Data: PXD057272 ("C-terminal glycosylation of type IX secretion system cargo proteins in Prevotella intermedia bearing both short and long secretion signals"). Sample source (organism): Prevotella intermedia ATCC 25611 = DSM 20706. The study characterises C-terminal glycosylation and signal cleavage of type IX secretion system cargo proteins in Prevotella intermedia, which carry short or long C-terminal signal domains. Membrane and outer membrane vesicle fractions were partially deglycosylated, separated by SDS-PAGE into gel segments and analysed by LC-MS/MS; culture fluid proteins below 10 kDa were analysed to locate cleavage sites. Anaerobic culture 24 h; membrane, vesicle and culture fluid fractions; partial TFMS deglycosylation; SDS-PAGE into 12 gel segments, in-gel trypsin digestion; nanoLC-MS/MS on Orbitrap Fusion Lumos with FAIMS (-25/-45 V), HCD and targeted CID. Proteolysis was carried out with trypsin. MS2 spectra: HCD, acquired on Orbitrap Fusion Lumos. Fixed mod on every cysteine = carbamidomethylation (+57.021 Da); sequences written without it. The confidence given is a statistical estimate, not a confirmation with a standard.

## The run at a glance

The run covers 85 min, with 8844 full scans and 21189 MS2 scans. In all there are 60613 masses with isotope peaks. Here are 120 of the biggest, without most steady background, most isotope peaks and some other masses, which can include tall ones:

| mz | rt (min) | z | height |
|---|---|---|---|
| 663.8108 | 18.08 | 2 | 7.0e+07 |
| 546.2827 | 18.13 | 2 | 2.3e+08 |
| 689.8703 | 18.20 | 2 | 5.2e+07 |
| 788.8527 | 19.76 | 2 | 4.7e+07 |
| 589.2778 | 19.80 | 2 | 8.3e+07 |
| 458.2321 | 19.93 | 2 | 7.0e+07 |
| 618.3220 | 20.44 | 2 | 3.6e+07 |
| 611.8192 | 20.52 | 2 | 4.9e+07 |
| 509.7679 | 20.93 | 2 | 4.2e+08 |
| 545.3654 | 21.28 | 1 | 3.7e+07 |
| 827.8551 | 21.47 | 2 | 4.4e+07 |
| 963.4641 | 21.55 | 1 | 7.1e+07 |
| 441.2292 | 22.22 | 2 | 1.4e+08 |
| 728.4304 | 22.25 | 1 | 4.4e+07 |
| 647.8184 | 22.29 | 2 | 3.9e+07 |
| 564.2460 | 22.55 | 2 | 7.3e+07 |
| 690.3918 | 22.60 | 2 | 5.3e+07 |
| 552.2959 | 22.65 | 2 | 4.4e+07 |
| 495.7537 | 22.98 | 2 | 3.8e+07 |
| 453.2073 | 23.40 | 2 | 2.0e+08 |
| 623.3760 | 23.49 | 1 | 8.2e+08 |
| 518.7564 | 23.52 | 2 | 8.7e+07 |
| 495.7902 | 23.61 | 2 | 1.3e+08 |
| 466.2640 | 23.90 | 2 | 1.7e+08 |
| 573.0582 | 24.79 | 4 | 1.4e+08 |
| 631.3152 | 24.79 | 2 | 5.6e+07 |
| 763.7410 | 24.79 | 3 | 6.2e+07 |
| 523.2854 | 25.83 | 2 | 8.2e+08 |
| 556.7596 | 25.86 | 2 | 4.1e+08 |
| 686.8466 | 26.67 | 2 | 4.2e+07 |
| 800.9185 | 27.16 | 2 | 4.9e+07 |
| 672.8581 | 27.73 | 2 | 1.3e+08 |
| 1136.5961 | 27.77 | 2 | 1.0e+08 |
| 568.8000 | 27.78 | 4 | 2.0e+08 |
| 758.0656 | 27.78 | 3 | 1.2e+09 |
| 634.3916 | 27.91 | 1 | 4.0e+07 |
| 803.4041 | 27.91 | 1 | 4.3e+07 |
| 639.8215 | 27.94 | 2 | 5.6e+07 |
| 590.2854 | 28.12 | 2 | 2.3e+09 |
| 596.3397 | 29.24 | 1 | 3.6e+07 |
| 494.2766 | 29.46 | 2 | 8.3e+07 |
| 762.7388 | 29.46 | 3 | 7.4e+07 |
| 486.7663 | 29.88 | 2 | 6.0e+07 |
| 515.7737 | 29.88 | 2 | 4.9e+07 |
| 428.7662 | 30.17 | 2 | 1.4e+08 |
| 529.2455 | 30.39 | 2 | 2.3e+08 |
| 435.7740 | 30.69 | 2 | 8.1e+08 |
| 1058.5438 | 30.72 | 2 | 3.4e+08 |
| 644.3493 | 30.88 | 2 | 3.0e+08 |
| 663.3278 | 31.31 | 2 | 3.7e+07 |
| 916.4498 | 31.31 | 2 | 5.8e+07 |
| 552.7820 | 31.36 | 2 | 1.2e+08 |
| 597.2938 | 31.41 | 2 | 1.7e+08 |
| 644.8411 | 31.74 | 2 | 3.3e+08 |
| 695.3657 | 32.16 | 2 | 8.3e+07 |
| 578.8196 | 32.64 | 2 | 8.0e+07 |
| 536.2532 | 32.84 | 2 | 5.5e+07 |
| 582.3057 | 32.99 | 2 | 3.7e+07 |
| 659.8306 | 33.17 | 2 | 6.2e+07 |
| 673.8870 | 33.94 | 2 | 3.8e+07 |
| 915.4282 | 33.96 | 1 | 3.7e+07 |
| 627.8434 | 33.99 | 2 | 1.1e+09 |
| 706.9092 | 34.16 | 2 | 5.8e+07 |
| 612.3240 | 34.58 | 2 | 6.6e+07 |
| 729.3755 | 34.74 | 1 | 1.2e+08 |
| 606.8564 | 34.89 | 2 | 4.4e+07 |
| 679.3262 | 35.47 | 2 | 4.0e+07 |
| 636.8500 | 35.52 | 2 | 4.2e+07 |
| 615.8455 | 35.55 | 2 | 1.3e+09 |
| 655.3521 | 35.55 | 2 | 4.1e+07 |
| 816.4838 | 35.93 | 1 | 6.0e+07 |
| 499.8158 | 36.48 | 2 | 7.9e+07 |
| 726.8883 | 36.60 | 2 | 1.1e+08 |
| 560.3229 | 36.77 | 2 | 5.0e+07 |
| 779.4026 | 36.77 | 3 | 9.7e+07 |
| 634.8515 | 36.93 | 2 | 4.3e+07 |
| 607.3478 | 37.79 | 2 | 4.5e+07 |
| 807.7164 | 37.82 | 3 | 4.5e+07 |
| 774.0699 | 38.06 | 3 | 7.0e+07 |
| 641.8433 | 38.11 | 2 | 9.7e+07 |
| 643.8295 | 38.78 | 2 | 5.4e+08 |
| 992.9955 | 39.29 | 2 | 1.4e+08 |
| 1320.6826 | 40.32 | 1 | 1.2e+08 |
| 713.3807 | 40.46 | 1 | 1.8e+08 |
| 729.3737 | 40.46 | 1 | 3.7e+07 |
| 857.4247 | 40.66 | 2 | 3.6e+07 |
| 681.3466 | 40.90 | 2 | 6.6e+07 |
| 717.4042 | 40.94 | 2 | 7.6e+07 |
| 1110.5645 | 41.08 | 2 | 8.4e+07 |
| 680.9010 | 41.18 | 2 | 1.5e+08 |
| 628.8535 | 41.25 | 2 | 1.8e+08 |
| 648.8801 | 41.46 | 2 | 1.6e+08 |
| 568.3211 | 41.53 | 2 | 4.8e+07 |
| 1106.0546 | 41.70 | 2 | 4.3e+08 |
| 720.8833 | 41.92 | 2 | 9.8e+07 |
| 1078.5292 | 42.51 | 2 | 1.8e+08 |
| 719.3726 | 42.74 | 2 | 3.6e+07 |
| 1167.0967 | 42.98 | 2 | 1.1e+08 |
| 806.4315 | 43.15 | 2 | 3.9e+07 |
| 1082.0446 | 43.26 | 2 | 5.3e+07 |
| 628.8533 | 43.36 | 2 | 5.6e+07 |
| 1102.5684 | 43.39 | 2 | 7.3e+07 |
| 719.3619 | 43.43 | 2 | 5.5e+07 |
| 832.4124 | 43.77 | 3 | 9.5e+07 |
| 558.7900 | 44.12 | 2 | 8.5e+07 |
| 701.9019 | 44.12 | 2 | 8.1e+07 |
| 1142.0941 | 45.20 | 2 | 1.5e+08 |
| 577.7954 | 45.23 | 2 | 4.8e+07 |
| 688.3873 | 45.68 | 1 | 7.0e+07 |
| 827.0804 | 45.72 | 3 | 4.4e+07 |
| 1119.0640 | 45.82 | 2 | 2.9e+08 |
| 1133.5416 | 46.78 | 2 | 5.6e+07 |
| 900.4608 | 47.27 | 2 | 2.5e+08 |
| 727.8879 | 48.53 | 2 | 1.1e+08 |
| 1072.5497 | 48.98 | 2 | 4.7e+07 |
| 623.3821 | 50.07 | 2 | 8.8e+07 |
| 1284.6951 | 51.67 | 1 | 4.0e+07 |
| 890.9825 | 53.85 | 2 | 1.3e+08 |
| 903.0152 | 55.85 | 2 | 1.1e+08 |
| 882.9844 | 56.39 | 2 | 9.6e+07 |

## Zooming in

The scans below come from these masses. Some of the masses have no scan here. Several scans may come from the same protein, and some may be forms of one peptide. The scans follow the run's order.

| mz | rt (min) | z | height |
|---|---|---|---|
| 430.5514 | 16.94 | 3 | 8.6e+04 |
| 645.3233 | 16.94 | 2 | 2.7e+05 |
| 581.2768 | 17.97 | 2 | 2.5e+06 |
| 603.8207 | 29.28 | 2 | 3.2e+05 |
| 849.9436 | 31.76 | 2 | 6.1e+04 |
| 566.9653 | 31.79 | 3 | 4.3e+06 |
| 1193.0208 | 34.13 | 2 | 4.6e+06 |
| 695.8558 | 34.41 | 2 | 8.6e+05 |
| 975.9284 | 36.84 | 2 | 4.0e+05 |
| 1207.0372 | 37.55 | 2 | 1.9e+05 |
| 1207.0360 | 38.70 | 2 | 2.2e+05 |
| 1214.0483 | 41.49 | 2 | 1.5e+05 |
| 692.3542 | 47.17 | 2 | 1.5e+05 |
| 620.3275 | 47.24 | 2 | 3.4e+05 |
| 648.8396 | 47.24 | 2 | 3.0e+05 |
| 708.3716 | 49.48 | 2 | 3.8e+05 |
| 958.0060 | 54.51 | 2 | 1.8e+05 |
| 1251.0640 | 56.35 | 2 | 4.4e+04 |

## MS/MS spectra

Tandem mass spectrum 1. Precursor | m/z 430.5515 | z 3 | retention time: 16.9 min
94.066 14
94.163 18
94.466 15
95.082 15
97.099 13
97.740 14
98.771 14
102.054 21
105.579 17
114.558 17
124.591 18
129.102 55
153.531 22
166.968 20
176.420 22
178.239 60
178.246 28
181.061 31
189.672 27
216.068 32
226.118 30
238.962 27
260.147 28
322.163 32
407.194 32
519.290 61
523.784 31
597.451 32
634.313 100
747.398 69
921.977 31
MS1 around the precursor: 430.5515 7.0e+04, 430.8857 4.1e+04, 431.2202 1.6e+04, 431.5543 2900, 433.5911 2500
Putative IDs:
- ENGNKLDSERK	90%
Peak identities:
102.05,a(1)
129.10,y(1)-H2O
260.15,y(4)²⁺
519.29,y(4)
523.78,y(9)²⁺
634.31,y(5)
747.40,y(6)

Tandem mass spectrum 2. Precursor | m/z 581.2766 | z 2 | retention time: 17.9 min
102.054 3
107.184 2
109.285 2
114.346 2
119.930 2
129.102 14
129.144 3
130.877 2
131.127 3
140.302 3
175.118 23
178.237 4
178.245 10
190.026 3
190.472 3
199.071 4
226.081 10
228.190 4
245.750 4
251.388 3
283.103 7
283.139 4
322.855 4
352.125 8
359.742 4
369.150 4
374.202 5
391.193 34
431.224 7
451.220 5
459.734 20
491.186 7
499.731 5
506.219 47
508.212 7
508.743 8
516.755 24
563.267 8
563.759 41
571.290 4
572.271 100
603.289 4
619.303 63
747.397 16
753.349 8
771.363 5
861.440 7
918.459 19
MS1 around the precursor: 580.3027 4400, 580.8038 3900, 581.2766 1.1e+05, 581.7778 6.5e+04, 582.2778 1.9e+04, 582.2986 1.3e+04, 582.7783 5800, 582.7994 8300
Against scan 1, the neutral mass is about 128.09 Da lighter. Shifted by that mass, divided by the ion's charge: scan 1's y(4) to 391.19 (y(3) here), y(5) to 506.22 (y(4) here), y(6) to 619.30 (y(5) here), y(9)²⁺ to 459.73 (y(8)²⁺ here).
Putative IDs:
- ENGNKLDSER	99%
Peak identities:
102.05,a(1)
175.12,y(1)
226.08,b(2)-H2O
283.10,b(3)-H2O
374.20,y(6)²⁺
391.19,y(3)
431.22,y(7)²⁺
451.22,y(8)-NH3²⁺
459.73,y(8)²⁺
506.22,y(4)
516.76,y(9)²⁺
572.27,p-H2O²⁺
619.30,y(5)
747.40,y(6)
753.35,b(7)-H2O
771.36,b(7)
861.44,y(7)
918.46,y(8)

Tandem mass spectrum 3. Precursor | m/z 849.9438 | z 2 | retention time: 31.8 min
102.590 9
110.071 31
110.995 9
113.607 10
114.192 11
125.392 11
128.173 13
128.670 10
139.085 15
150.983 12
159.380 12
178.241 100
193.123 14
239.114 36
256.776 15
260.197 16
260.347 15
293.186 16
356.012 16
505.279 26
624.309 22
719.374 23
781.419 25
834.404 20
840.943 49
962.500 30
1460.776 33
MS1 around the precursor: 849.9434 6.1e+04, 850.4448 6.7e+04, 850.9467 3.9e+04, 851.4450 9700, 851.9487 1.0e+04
Putative IDs:
- HTGTLNIKDVDMNIK	99%
Peak identities:
110.07,imm. H
239.11,b(2)
260.20,y(2)
505.28,y(4)
624.31,b(6)
719.37,y(6)
781.42,y(14)²⁺
834.40,y(7)
840.94,p-H2O²⁺
962.50,y(8)
1460.78,y(13)

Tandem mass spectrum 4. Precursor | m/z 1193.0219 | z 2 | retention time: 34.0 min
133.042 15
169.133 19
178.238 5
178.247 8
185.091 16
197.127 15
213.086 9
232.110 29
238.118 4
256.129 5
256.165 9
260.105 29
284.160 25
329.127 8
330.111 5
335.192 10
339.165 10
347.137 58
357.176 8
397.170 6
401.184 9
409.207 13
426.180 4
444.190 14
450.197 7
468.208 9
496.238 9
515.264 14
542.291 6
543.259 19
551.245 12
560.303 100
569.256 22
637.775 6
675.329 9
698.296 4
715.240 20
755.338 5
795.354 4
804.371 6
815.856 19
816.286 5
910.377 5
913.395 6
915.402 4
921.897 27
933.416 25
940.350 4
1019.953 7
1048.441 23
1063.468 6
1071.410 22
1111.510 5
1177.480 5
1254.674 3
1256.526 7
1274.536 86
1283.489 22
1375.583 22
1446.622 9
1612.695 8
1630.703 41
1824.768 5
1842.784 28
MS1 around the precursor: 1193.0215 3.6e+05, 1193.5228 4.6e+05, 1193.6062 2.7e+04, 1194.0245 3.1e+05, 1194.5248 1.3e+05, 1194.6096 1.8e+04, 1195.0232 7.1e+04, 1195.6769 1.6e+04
Putative IDs:
- CVSPVPDPSATPEDEEDPQSTK	99%
Peak identities:
133.04,a(1)
169.13,PV-CO internal
185.09,SP internal
197.13,PV internal
213.09,PD internal
232.11,a(2)
238.12,PSA-H2O internal
256.13,PSA internal
260.11,b(2)
284.16,VSP internal
329.13,b(3)-H2O
335.19,y(3)
347.14,b(3)
357.18,PSAT internal
397.17,PDPS internal
409.21,PVPD internal
426.18,b(4)-H2O
444.19,b(4)
468.21,PDPSA internal
515.26,a(5)
542.29,y(5)-H2O
543.26,b(5)
560.30,y(5)
569.26,PDPSAT internal
637.78,y(11)²⁺
675.33,y(6)
715.24,PEDEED internal
755.34,b(7)
804.37,y(7)
815.86,y(15)²⁺
915.40,y(8)-H2O
921.90,y(17)²⁺
933.42,y(8)
1019.95,y(19)²⁺
1048.44,y(9)
1063.47,y(20)²⁺
1111.51,b(11)
1177.48,y(10)
1256.53,y(11)-H2O
1274.54,y(11)
1375.58,y(12)
1446.62,y(13)
1612.70,y(15)-H2O
1630.70,y(15)
1824.77,y(17)-H2O
1842.78,y(17)

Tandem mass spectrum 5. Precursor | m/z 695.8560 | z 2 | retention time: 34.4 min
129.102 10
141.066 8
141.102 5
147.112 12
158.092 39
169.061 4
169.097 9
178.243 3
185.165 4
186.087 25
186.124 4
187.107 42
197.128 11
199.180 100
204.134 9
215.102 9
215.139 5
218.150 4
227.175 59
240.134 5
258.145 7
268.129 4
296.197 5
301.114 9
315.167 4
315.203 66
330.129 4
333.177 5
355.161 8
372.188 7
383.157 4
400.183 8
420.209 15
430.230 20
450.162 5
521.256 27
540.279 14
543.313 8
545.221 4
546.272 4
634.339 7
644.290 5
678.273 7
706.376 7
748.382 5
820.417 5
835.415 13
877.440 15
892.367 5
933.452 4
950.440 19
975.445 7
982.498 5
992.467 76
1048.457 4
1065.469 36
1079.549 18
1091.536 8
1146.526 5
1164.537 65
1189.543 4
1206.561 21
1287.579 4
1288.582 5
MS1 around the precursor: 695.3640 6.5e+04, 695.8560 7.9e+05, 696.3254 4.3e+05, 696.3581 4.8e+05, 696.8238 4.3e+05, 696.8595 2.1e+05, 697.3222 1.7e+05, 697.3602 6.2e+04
Putative IDs:
- LIVDN(deam)SNITSEGK	99%
Peak identities:
129.10,y(1)-H2O
147.11,y(1)
186.12,y(2)-H2O
187.11,y(2)-NH3
197.13,IT-H2O internal
199.18,a(2)
204.13,y(2)
215.10,VD internal
215.14,IT internal
227.18,b(2)
315.17,y(3)-H2O
330.13,VDN(deam) internal
333.18,y(3)
420.21,y(4)
521.26,y(5)
634.34,y(6)
748.38,y(7)
835.42,y(8)
950.44,y(9)
1065.47,y(10)
1146.53,y(11)-H2O
1164.54,y(11)

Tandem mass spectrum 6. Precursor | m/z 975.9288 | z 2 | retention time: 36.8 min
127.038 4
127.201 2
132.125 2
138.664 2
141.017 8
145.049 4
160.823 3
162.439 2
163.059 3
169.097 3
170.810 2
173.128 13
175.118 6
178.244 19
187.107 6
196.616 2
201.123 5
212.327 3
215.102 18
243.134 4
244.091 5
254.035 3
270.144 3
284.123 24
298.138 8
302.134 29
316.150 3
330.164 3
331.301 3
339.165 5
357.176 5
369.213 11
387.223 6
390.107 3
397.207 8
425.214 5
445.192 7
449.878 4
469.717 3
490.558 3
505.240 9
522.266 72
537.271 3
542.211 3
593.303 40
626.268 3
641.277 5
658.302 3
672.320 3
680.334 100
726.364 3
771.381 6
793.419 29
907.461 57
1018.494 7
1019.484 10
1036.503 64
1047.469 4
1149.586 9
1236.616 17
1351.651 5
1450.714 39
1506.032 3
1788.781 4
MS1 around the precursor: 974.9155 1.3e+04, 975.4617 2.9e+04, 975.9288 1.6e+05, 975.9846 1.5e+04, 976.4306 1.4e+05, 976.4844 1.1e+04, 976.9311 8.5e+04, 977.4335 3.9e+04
Putative IDs: not identified

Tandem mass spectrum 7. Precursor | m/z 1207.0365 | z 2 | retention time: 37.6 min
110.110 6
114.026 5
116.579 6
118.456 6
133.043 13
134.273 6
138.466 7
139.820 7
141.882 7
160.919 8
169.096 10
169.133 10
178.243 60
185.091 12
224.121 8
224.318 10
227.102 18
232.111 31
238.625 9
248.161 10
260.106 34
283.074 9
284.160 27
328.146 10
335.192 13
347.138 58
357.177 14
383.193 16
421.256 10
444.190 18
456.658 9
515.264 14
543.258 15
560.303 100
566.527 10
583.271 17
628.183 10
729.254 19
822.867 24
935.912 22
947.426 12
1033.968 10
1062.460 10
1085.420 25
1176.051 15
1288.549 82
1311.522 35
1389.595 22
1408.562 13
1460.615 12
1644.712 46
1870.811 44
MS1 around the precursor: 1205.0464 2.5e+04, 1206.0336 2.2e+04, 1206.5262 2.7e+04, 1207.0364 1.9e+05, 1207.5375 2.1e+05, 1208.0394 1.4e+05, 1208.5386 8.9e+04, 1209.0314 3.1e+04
Putative IDs: none found

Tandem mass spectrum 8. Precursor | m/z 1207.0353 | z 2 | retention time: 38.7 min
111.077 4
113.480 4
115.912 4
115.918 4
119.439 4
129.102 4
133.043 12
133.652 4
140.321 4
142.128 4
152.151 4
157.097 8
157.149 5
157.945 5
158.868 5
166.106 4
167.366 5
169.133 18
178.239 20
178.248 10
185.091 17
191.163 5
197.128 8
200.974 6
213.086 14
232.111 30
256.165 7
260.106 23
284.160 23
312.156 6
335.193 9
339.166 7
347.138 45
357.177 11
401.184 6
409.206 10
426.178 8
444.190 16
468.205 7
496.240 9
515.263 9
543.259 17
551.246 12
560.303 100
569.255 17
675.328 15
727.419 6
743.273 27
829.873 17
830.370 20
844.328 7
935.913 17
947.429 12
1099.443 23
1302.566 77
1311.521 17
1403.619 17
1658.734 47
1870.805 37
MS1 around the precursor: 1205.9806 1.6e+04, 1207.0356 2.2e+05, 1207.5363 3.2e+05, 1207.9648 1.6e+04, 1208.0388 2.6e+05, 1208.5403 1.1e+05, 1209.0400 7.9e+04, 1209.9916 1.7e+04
Putative IDs:
- CVSPVPDPSATPE(me)DE(me)EDPQSTK	35%
- CVSPVPDPSATPE(me)DEE(me)DPQSTK	35%
- CVSPVPDPSATPED(me)E(me)EDPQSTK	10%
- CVSPVPDPSATPED(me)EE(me)DPQSTK	10%
Too few site-determining ions to place the modification firmly.
Peak identities for the leading candidate:
129.10,y(1)-H2O
133.04,a(1)
157.10,SP-CO internal
169.13,PV-CO internal
185.09,SP internal
197.13,PV internal
213.09,PD internal
232.11,a(2)
260.11,b(2)
284.16,VSP internal
312.16,VPD internal
335.19,y(3)
347.14,b(3)
357.18,PSAT internal
409.21,PVPD internal
426.18,b(4)-H2O
444.19,b(4)
468.21,PDPSA internal
515.26,a(5)
543.26,b(5)
560.30,y(5)
569.26,PDPSAT internal
675.33,y(6)
743.27,PE(me)DE(me)ED internal
829.87,y(15)²⁺
830.37,y(15)²⁺ iso1
935.91,y(17)²⁺
947.43,y(8)
1302.57,y(11)
1403.62,y(12)
1658.73,y(15)
1870.81,y(17)

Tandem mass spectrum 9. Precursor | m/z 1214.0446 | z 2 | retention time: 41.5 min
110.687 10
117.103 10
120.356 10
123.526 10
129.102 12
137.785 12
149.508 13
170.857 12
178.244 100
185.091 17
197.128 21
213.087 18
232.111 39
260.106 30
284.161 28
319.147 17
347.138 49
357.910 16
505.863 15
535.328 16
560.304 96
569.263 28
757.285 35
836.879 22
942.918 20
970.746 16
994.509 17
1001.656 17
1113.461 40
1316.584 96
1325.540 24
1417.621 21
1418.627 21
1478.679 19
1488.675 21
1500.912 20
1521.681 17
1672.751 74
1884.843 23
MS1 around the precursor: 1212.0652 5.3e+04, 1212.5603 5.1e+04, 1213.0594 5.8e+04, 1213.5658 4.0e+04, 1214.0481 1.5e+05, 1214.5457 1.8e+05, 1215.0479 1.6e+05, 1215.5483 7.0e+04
Putative IDs:
- CVSPVPDPSATPEDEEDPK(ac)STK	35%
Peak identities:
129.10,y(1)-H2O
232.11,a(2)
260.11,b(2)
284.16,VSP internal
319.15,a(3)
347.14,b(3)
836.88,y(15)²⁺
942.92,y(17)²⁺
1316.58,y(11)
1417.62,y(12)
1418.63,y(12) iso1
1488.68,y(13)
1672.75,y(15)
1884.84,y(17)

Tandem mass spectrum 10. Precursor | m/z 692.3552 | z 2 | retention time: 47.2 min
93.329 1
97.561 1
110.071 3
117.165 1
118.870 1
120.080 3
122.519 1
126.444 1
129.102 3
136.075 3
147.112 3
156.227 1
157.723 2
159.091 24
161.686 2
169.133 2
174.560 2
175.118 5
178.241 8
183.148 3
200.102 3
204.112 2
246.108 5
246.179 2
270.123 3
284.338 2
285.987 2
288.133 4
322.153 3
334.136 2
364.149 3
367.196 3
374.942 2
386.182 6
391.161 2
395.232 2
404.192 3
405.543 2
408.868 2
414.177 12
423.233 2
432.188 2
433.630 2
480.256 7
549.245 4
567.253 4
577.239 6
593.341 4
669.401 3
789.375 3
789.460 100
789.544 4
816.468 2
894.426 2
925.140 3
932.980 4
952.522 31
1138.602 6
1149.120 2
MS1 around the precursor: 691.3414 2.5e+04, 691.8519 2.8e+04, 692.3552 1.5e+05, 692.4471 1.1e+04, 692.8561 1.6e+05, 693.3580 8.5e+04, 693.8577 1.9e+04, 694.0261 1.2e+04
Putative IDs:
- SGTWYPVIGTFR	99%
Peak identities:
120.08,imm. F
136.08,imm. Y
159.09,imm. W
175.12,y(1)
246.11,b(3)
270.12,TW-H2O internal
288.13,TW internal
395.23,y(7)²⁺
404.19,a(4)
414.18,b(4)-H2O
423.23,y(3)
432.19,b(4)
480.26,y(4)
577.24,b(5)-H2O
593.34,y(5)
789.46,y(7)
952.52,y(8)
1138.60,y(9)

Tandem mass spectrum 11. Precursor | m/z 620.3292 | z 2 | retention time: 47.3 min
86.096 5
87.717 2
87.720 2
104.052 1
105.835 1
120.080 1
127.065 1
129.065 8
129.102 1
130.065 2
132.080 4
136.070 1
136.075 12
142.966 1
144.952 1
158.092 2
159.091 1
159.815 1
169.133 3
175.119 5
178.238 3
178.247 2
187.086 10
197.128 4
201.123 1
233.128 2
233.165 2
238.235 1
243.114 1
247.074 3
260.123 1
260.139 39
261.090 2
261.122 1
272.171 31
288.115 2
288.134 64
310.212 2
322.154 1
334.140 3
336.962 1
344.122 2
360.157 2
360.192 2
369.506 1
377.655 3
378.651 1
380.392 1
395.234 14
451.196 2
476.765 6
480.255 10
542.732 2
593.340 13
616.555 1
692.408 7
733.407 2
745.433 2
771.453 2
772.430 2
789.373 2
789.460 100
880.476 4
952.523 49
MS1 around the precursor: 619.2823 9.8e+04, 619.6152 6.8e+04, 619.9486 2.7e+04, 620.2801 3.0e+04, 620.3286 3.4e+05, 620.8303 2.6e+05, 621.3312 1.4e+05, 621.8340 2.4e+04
Against scan 10, this peptide measures about 144.05 Da lighter. The peaks in common include that scan's y(1), y(4), y(5), y(7), y(7)²⁺ and y(8). Shifted by that mass: scan 10's b(4) to 288.13 (b(2) here).
Putative IDs:
- TWYPVIGTFR	99%
Peak identities:
86.10,imm. L/I
120.08,imm. F
136.08,imm. Y
158.09,y(1)-NH3
159.09,imm. W
169.13,PV-CO internal
175.12,y(1)
197.13,PV internal
233.13,YP-CO internal
260.14,a(2)
261.12,YP internal
288.13,b(2)
310.21,PVI internal
360.19,YPV internal
395.23,y(7)²⁺
451.20,b(3)
476.77,y(8)²⁺
480.26,y(4)
593.34,y(5)
692.41,y(6)
771.45,y(7)-H2O
772.43,y(7)-NH3
789.46,y(7)
952.52,y(8)

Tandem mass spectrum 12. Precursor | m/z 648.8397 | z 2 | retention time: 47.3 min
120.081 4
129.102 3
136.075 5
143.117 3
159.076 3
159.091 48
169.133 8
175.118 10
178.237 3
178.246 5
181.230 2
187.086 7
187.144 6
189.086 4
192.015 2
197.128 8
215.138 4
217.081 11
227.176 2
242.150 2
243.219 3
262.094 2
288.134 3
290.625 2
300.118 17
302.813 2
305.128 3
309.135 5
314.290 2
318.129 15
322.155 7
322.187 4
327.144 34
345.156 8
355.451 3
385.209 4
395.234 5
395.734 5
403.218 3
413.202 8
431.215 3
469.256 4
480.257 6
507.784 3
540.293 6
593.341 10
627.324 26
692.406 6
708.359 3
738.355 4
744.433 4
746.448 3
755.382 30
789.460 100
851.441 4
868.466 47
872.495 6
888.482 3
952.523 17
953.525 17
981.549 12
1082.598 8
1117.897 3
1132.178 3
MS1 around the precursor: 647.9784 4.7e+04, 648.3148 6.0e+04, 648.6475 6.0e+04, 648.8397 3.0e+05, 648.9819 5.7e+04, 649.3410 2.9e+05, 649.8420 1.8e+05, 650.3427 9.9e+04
Compared with scan 11, the neutral mass is about 57.02 Da heavier. The two peak together, so the shorter may have broken off the longer in the ion source. Recurring here: that scan's y(1), y(4), y(5), y(6), y(7), y(7)²⁺ and y(8). Moved by the same mass: that scan's b(2) to 345.16 (b(3) here).
Putative IDs:
- GTWYPVIGTFR	99%
Peak identities:
120.08,imm. F
136.08,imm. Y
159.08,b(2)
159.09,imm. W
169.13,PV-CO internal
175.12,y(1)
197.13,PV internal
288.13,TW internal
322.19,y(2)
327.14,b(3)-H2O
345.16,b(3)
395.23,y(7)²⁺
395.73,y(7)²⁺ iso1
480.26,y(4)
593.34,y(5)
692.41,y(6)
789.46,y(7)
952.52,y(8)
953.53,y(8) iso1

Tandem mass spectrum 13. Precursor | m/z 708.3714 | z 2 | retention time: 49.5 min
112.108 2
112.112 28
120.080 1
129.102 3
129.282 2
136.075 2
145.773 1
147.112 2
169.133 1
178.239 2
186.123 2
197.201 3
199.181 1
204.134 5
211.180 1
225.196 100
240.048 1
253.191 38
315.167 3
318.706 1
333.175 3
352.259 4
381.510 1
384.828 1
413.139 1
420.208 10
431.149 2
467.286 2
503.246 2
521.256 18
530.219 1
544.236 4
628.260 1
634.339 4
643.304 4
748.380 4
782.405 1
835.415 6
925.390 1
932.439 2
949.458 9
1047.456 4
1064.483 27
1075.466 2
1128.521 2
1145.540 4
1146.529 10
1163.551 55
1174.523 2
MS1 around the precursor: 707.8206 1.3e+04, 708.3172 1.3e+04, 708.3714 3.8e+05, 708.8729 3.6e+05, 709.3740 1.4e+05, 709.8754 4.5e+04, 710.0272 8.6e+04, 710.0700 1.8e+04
Compared with scan 5, this peptide measures about 25.03 Da heavier. Recurring here: that scan's y(1), y(2), y(3), y(4), y(5), y(6), y(7) and y(8).
Putative IDs:
- (+26)-LIVDNSNITSEGK	65%
Peak identities:
112.11,a(1)
129.10,y(1)-H2O
147.11,y(1)
186.12,y(2)-H2O
204.13,y(2)
225.20,a(2)
253.19,b(2)
315.17,y(3)-H2O
333.18,y(3)
352.26,b(3)
420.21,y(4)
431.15,DNSN internal
467.29,b(4)
503.25,y(5)-H2O
521.26,y(5)
634.34,y(6)
748.38,y(7)
782.41,b(7)
835.42,y(8)
932.44,y(9)-NH3
949.46,y(9)
1047.46,y(10)-NH3
1064.48,y(10)
1145.54,y(11)-H2O
1146.53,y(11)-NH3
1163.55,y(11)

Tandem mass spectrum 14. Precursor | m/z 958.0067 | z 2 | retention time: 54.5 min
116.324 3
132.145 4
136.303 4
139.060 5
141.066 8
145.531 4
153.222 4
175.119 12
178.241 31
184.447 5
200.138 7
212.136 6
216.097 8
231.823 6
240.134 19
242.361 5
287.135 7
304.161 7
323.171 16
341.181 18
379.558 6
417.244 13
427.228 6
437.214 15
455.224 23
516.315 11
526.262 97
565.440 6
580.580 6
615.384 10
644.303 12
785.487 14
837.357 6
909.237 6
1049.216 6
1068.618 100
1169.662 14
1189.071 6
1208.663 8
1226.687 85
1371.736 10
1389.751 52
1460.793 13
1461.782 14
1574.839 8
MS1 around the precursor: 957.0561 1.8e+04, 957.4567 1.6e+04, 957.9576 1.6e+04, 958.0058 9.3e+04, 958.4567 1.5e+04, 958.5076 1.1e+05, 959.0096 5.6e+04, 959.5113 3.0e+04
Putative IDs:
- (+26)-GGVTNAYGTPWGLVVLER	90%
Peak identities:
141.07,b(2)
175.12,y(1)
212.14,a(3)
216.10,TN internal
240.13,b(3)
287.14,y(2)-NH3
304.16,y(2)
323.17,b(4)-H2O
341.18,b(4)
417.24,y(3)
427.23,a(5)
437.21,b(5)-H2O
455.22,b(5)
516.32,y(4)
526.26,b(6)
615.38,y(5)
785.49,y(7)
1068.62,y(9)
1169.66,y(10)
1226.69,y(11)
1371.74,y(12)-H2O
1389.75,y(12)
1460.79,y(13)
1574.84,y(14)

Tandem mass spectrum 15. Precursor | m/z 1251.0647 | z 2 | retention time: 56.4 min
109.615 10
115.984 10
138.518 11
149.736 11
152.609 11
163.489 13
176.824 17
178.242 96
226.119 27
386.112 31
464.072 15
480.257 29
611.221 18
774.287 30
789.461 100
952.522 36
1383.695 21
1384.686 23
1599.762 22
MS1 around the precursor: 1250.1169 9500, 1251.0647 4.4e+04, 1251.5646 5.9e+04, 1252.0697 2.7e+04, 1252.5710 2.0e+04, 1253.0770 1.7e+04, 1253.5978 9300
Putative IDs:
- (pyro)-ENCPQYQSESGTWYPVIGTFR	40%
Peak identities:
226.12,PQ internal
386.11,b(3)
480.26,y(4)
611.22,b(5)
774.29,b(6)
789.46,y(7)
952.52,y(8)
1383.70,y(12)
1599.76,y(14)

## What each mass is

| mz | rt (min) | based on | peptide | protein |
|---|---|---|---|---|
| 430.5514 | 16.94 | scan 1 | ENGNKLDSERK | Uncharacterized protein (A0A2M8M9D1) |
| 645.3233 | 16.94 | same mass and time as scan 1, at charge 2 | ENGNKLDSERK | Uncharacterized protein (A0A2M8M9D1) |
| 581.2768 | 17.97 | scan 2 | ENGNKLDSER | Uncharacterized protein (A0A2M8M9D1) |
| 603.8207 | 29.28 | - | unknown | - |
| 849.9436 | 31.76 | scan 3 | HTGTLNIKDVDMNIK | Uncharacterized protein (A0A2M8M9D1) |
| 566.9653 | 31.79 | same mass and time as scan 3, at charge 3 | HTGTLNIKDVDMNIK | Uncharacterized protein (A0A2M8M9D1) |
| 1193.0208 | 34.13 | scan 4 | CVSPVPDPSATPEDEEDPQSTK | Uncharacterized protein (A0A2M8M9D1) |
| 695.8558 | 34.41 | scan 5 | LIVDN(deam)SNITSEGK | Uncharacterized protein (A0A2M8M9D1) |
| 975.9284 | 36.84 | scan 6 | unknown | - |
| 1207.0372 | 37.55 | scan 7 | unknown | - |
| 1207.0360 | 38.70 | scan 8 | CVSPVPDPSATPE(me)DE(me)EDPQSTK (site uncertain) | Uncharacterized protein (A0A2M8M9D1) |
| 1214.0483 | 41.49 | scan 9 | CVSPVPDPSATPEDEEDPK(ac)STK (only a guess) | a variant or close relative of Uncharacterized protein (A0A2M8M9D1), if the peptide is right |
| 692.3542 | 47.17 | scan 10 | SGTWYPVIGTFR | Uncharacterized protein (A0A2M8M9D1) |
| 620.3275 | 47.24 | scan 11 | TWYPVIGTFR | Uncharacterized protein (A0A2M8M9D1) |
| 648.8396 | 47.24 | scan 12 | GTWYPVIGTFR | Uncharacterized protein (A0A2M8M9D1) |
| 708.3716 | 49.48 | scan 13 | (+26)-LIVDNSNITSEGK (uncertain) | Uncharacterized protein (A0A2M8M9D1), if the peptide is right |
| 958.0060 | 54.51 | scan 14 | (+26)-GGVTNAYGTPWGLVVLER | Uncharacterized protein (A0A2M8M9D1) |
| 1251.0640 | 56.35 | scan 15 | (pyro)-ENCPQYQSESGTWYPVIGTFR (only a guess) | Uncharacterized protein (A0A2M8M9D1), if the peptide is right |

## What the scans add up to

- Scans 1, 2, 3, 4, 5, 8, 10, 11, 12 and 14: 9 peptides of Uncharacterized protein (CUB97_05915, A0A2M8M9D1). These scans cover residues 43-53, 90-101, 160-174, 188-200, 217-238 and 245-262 of its 312 residues. Scans 9, 13 and 15 may belong here too.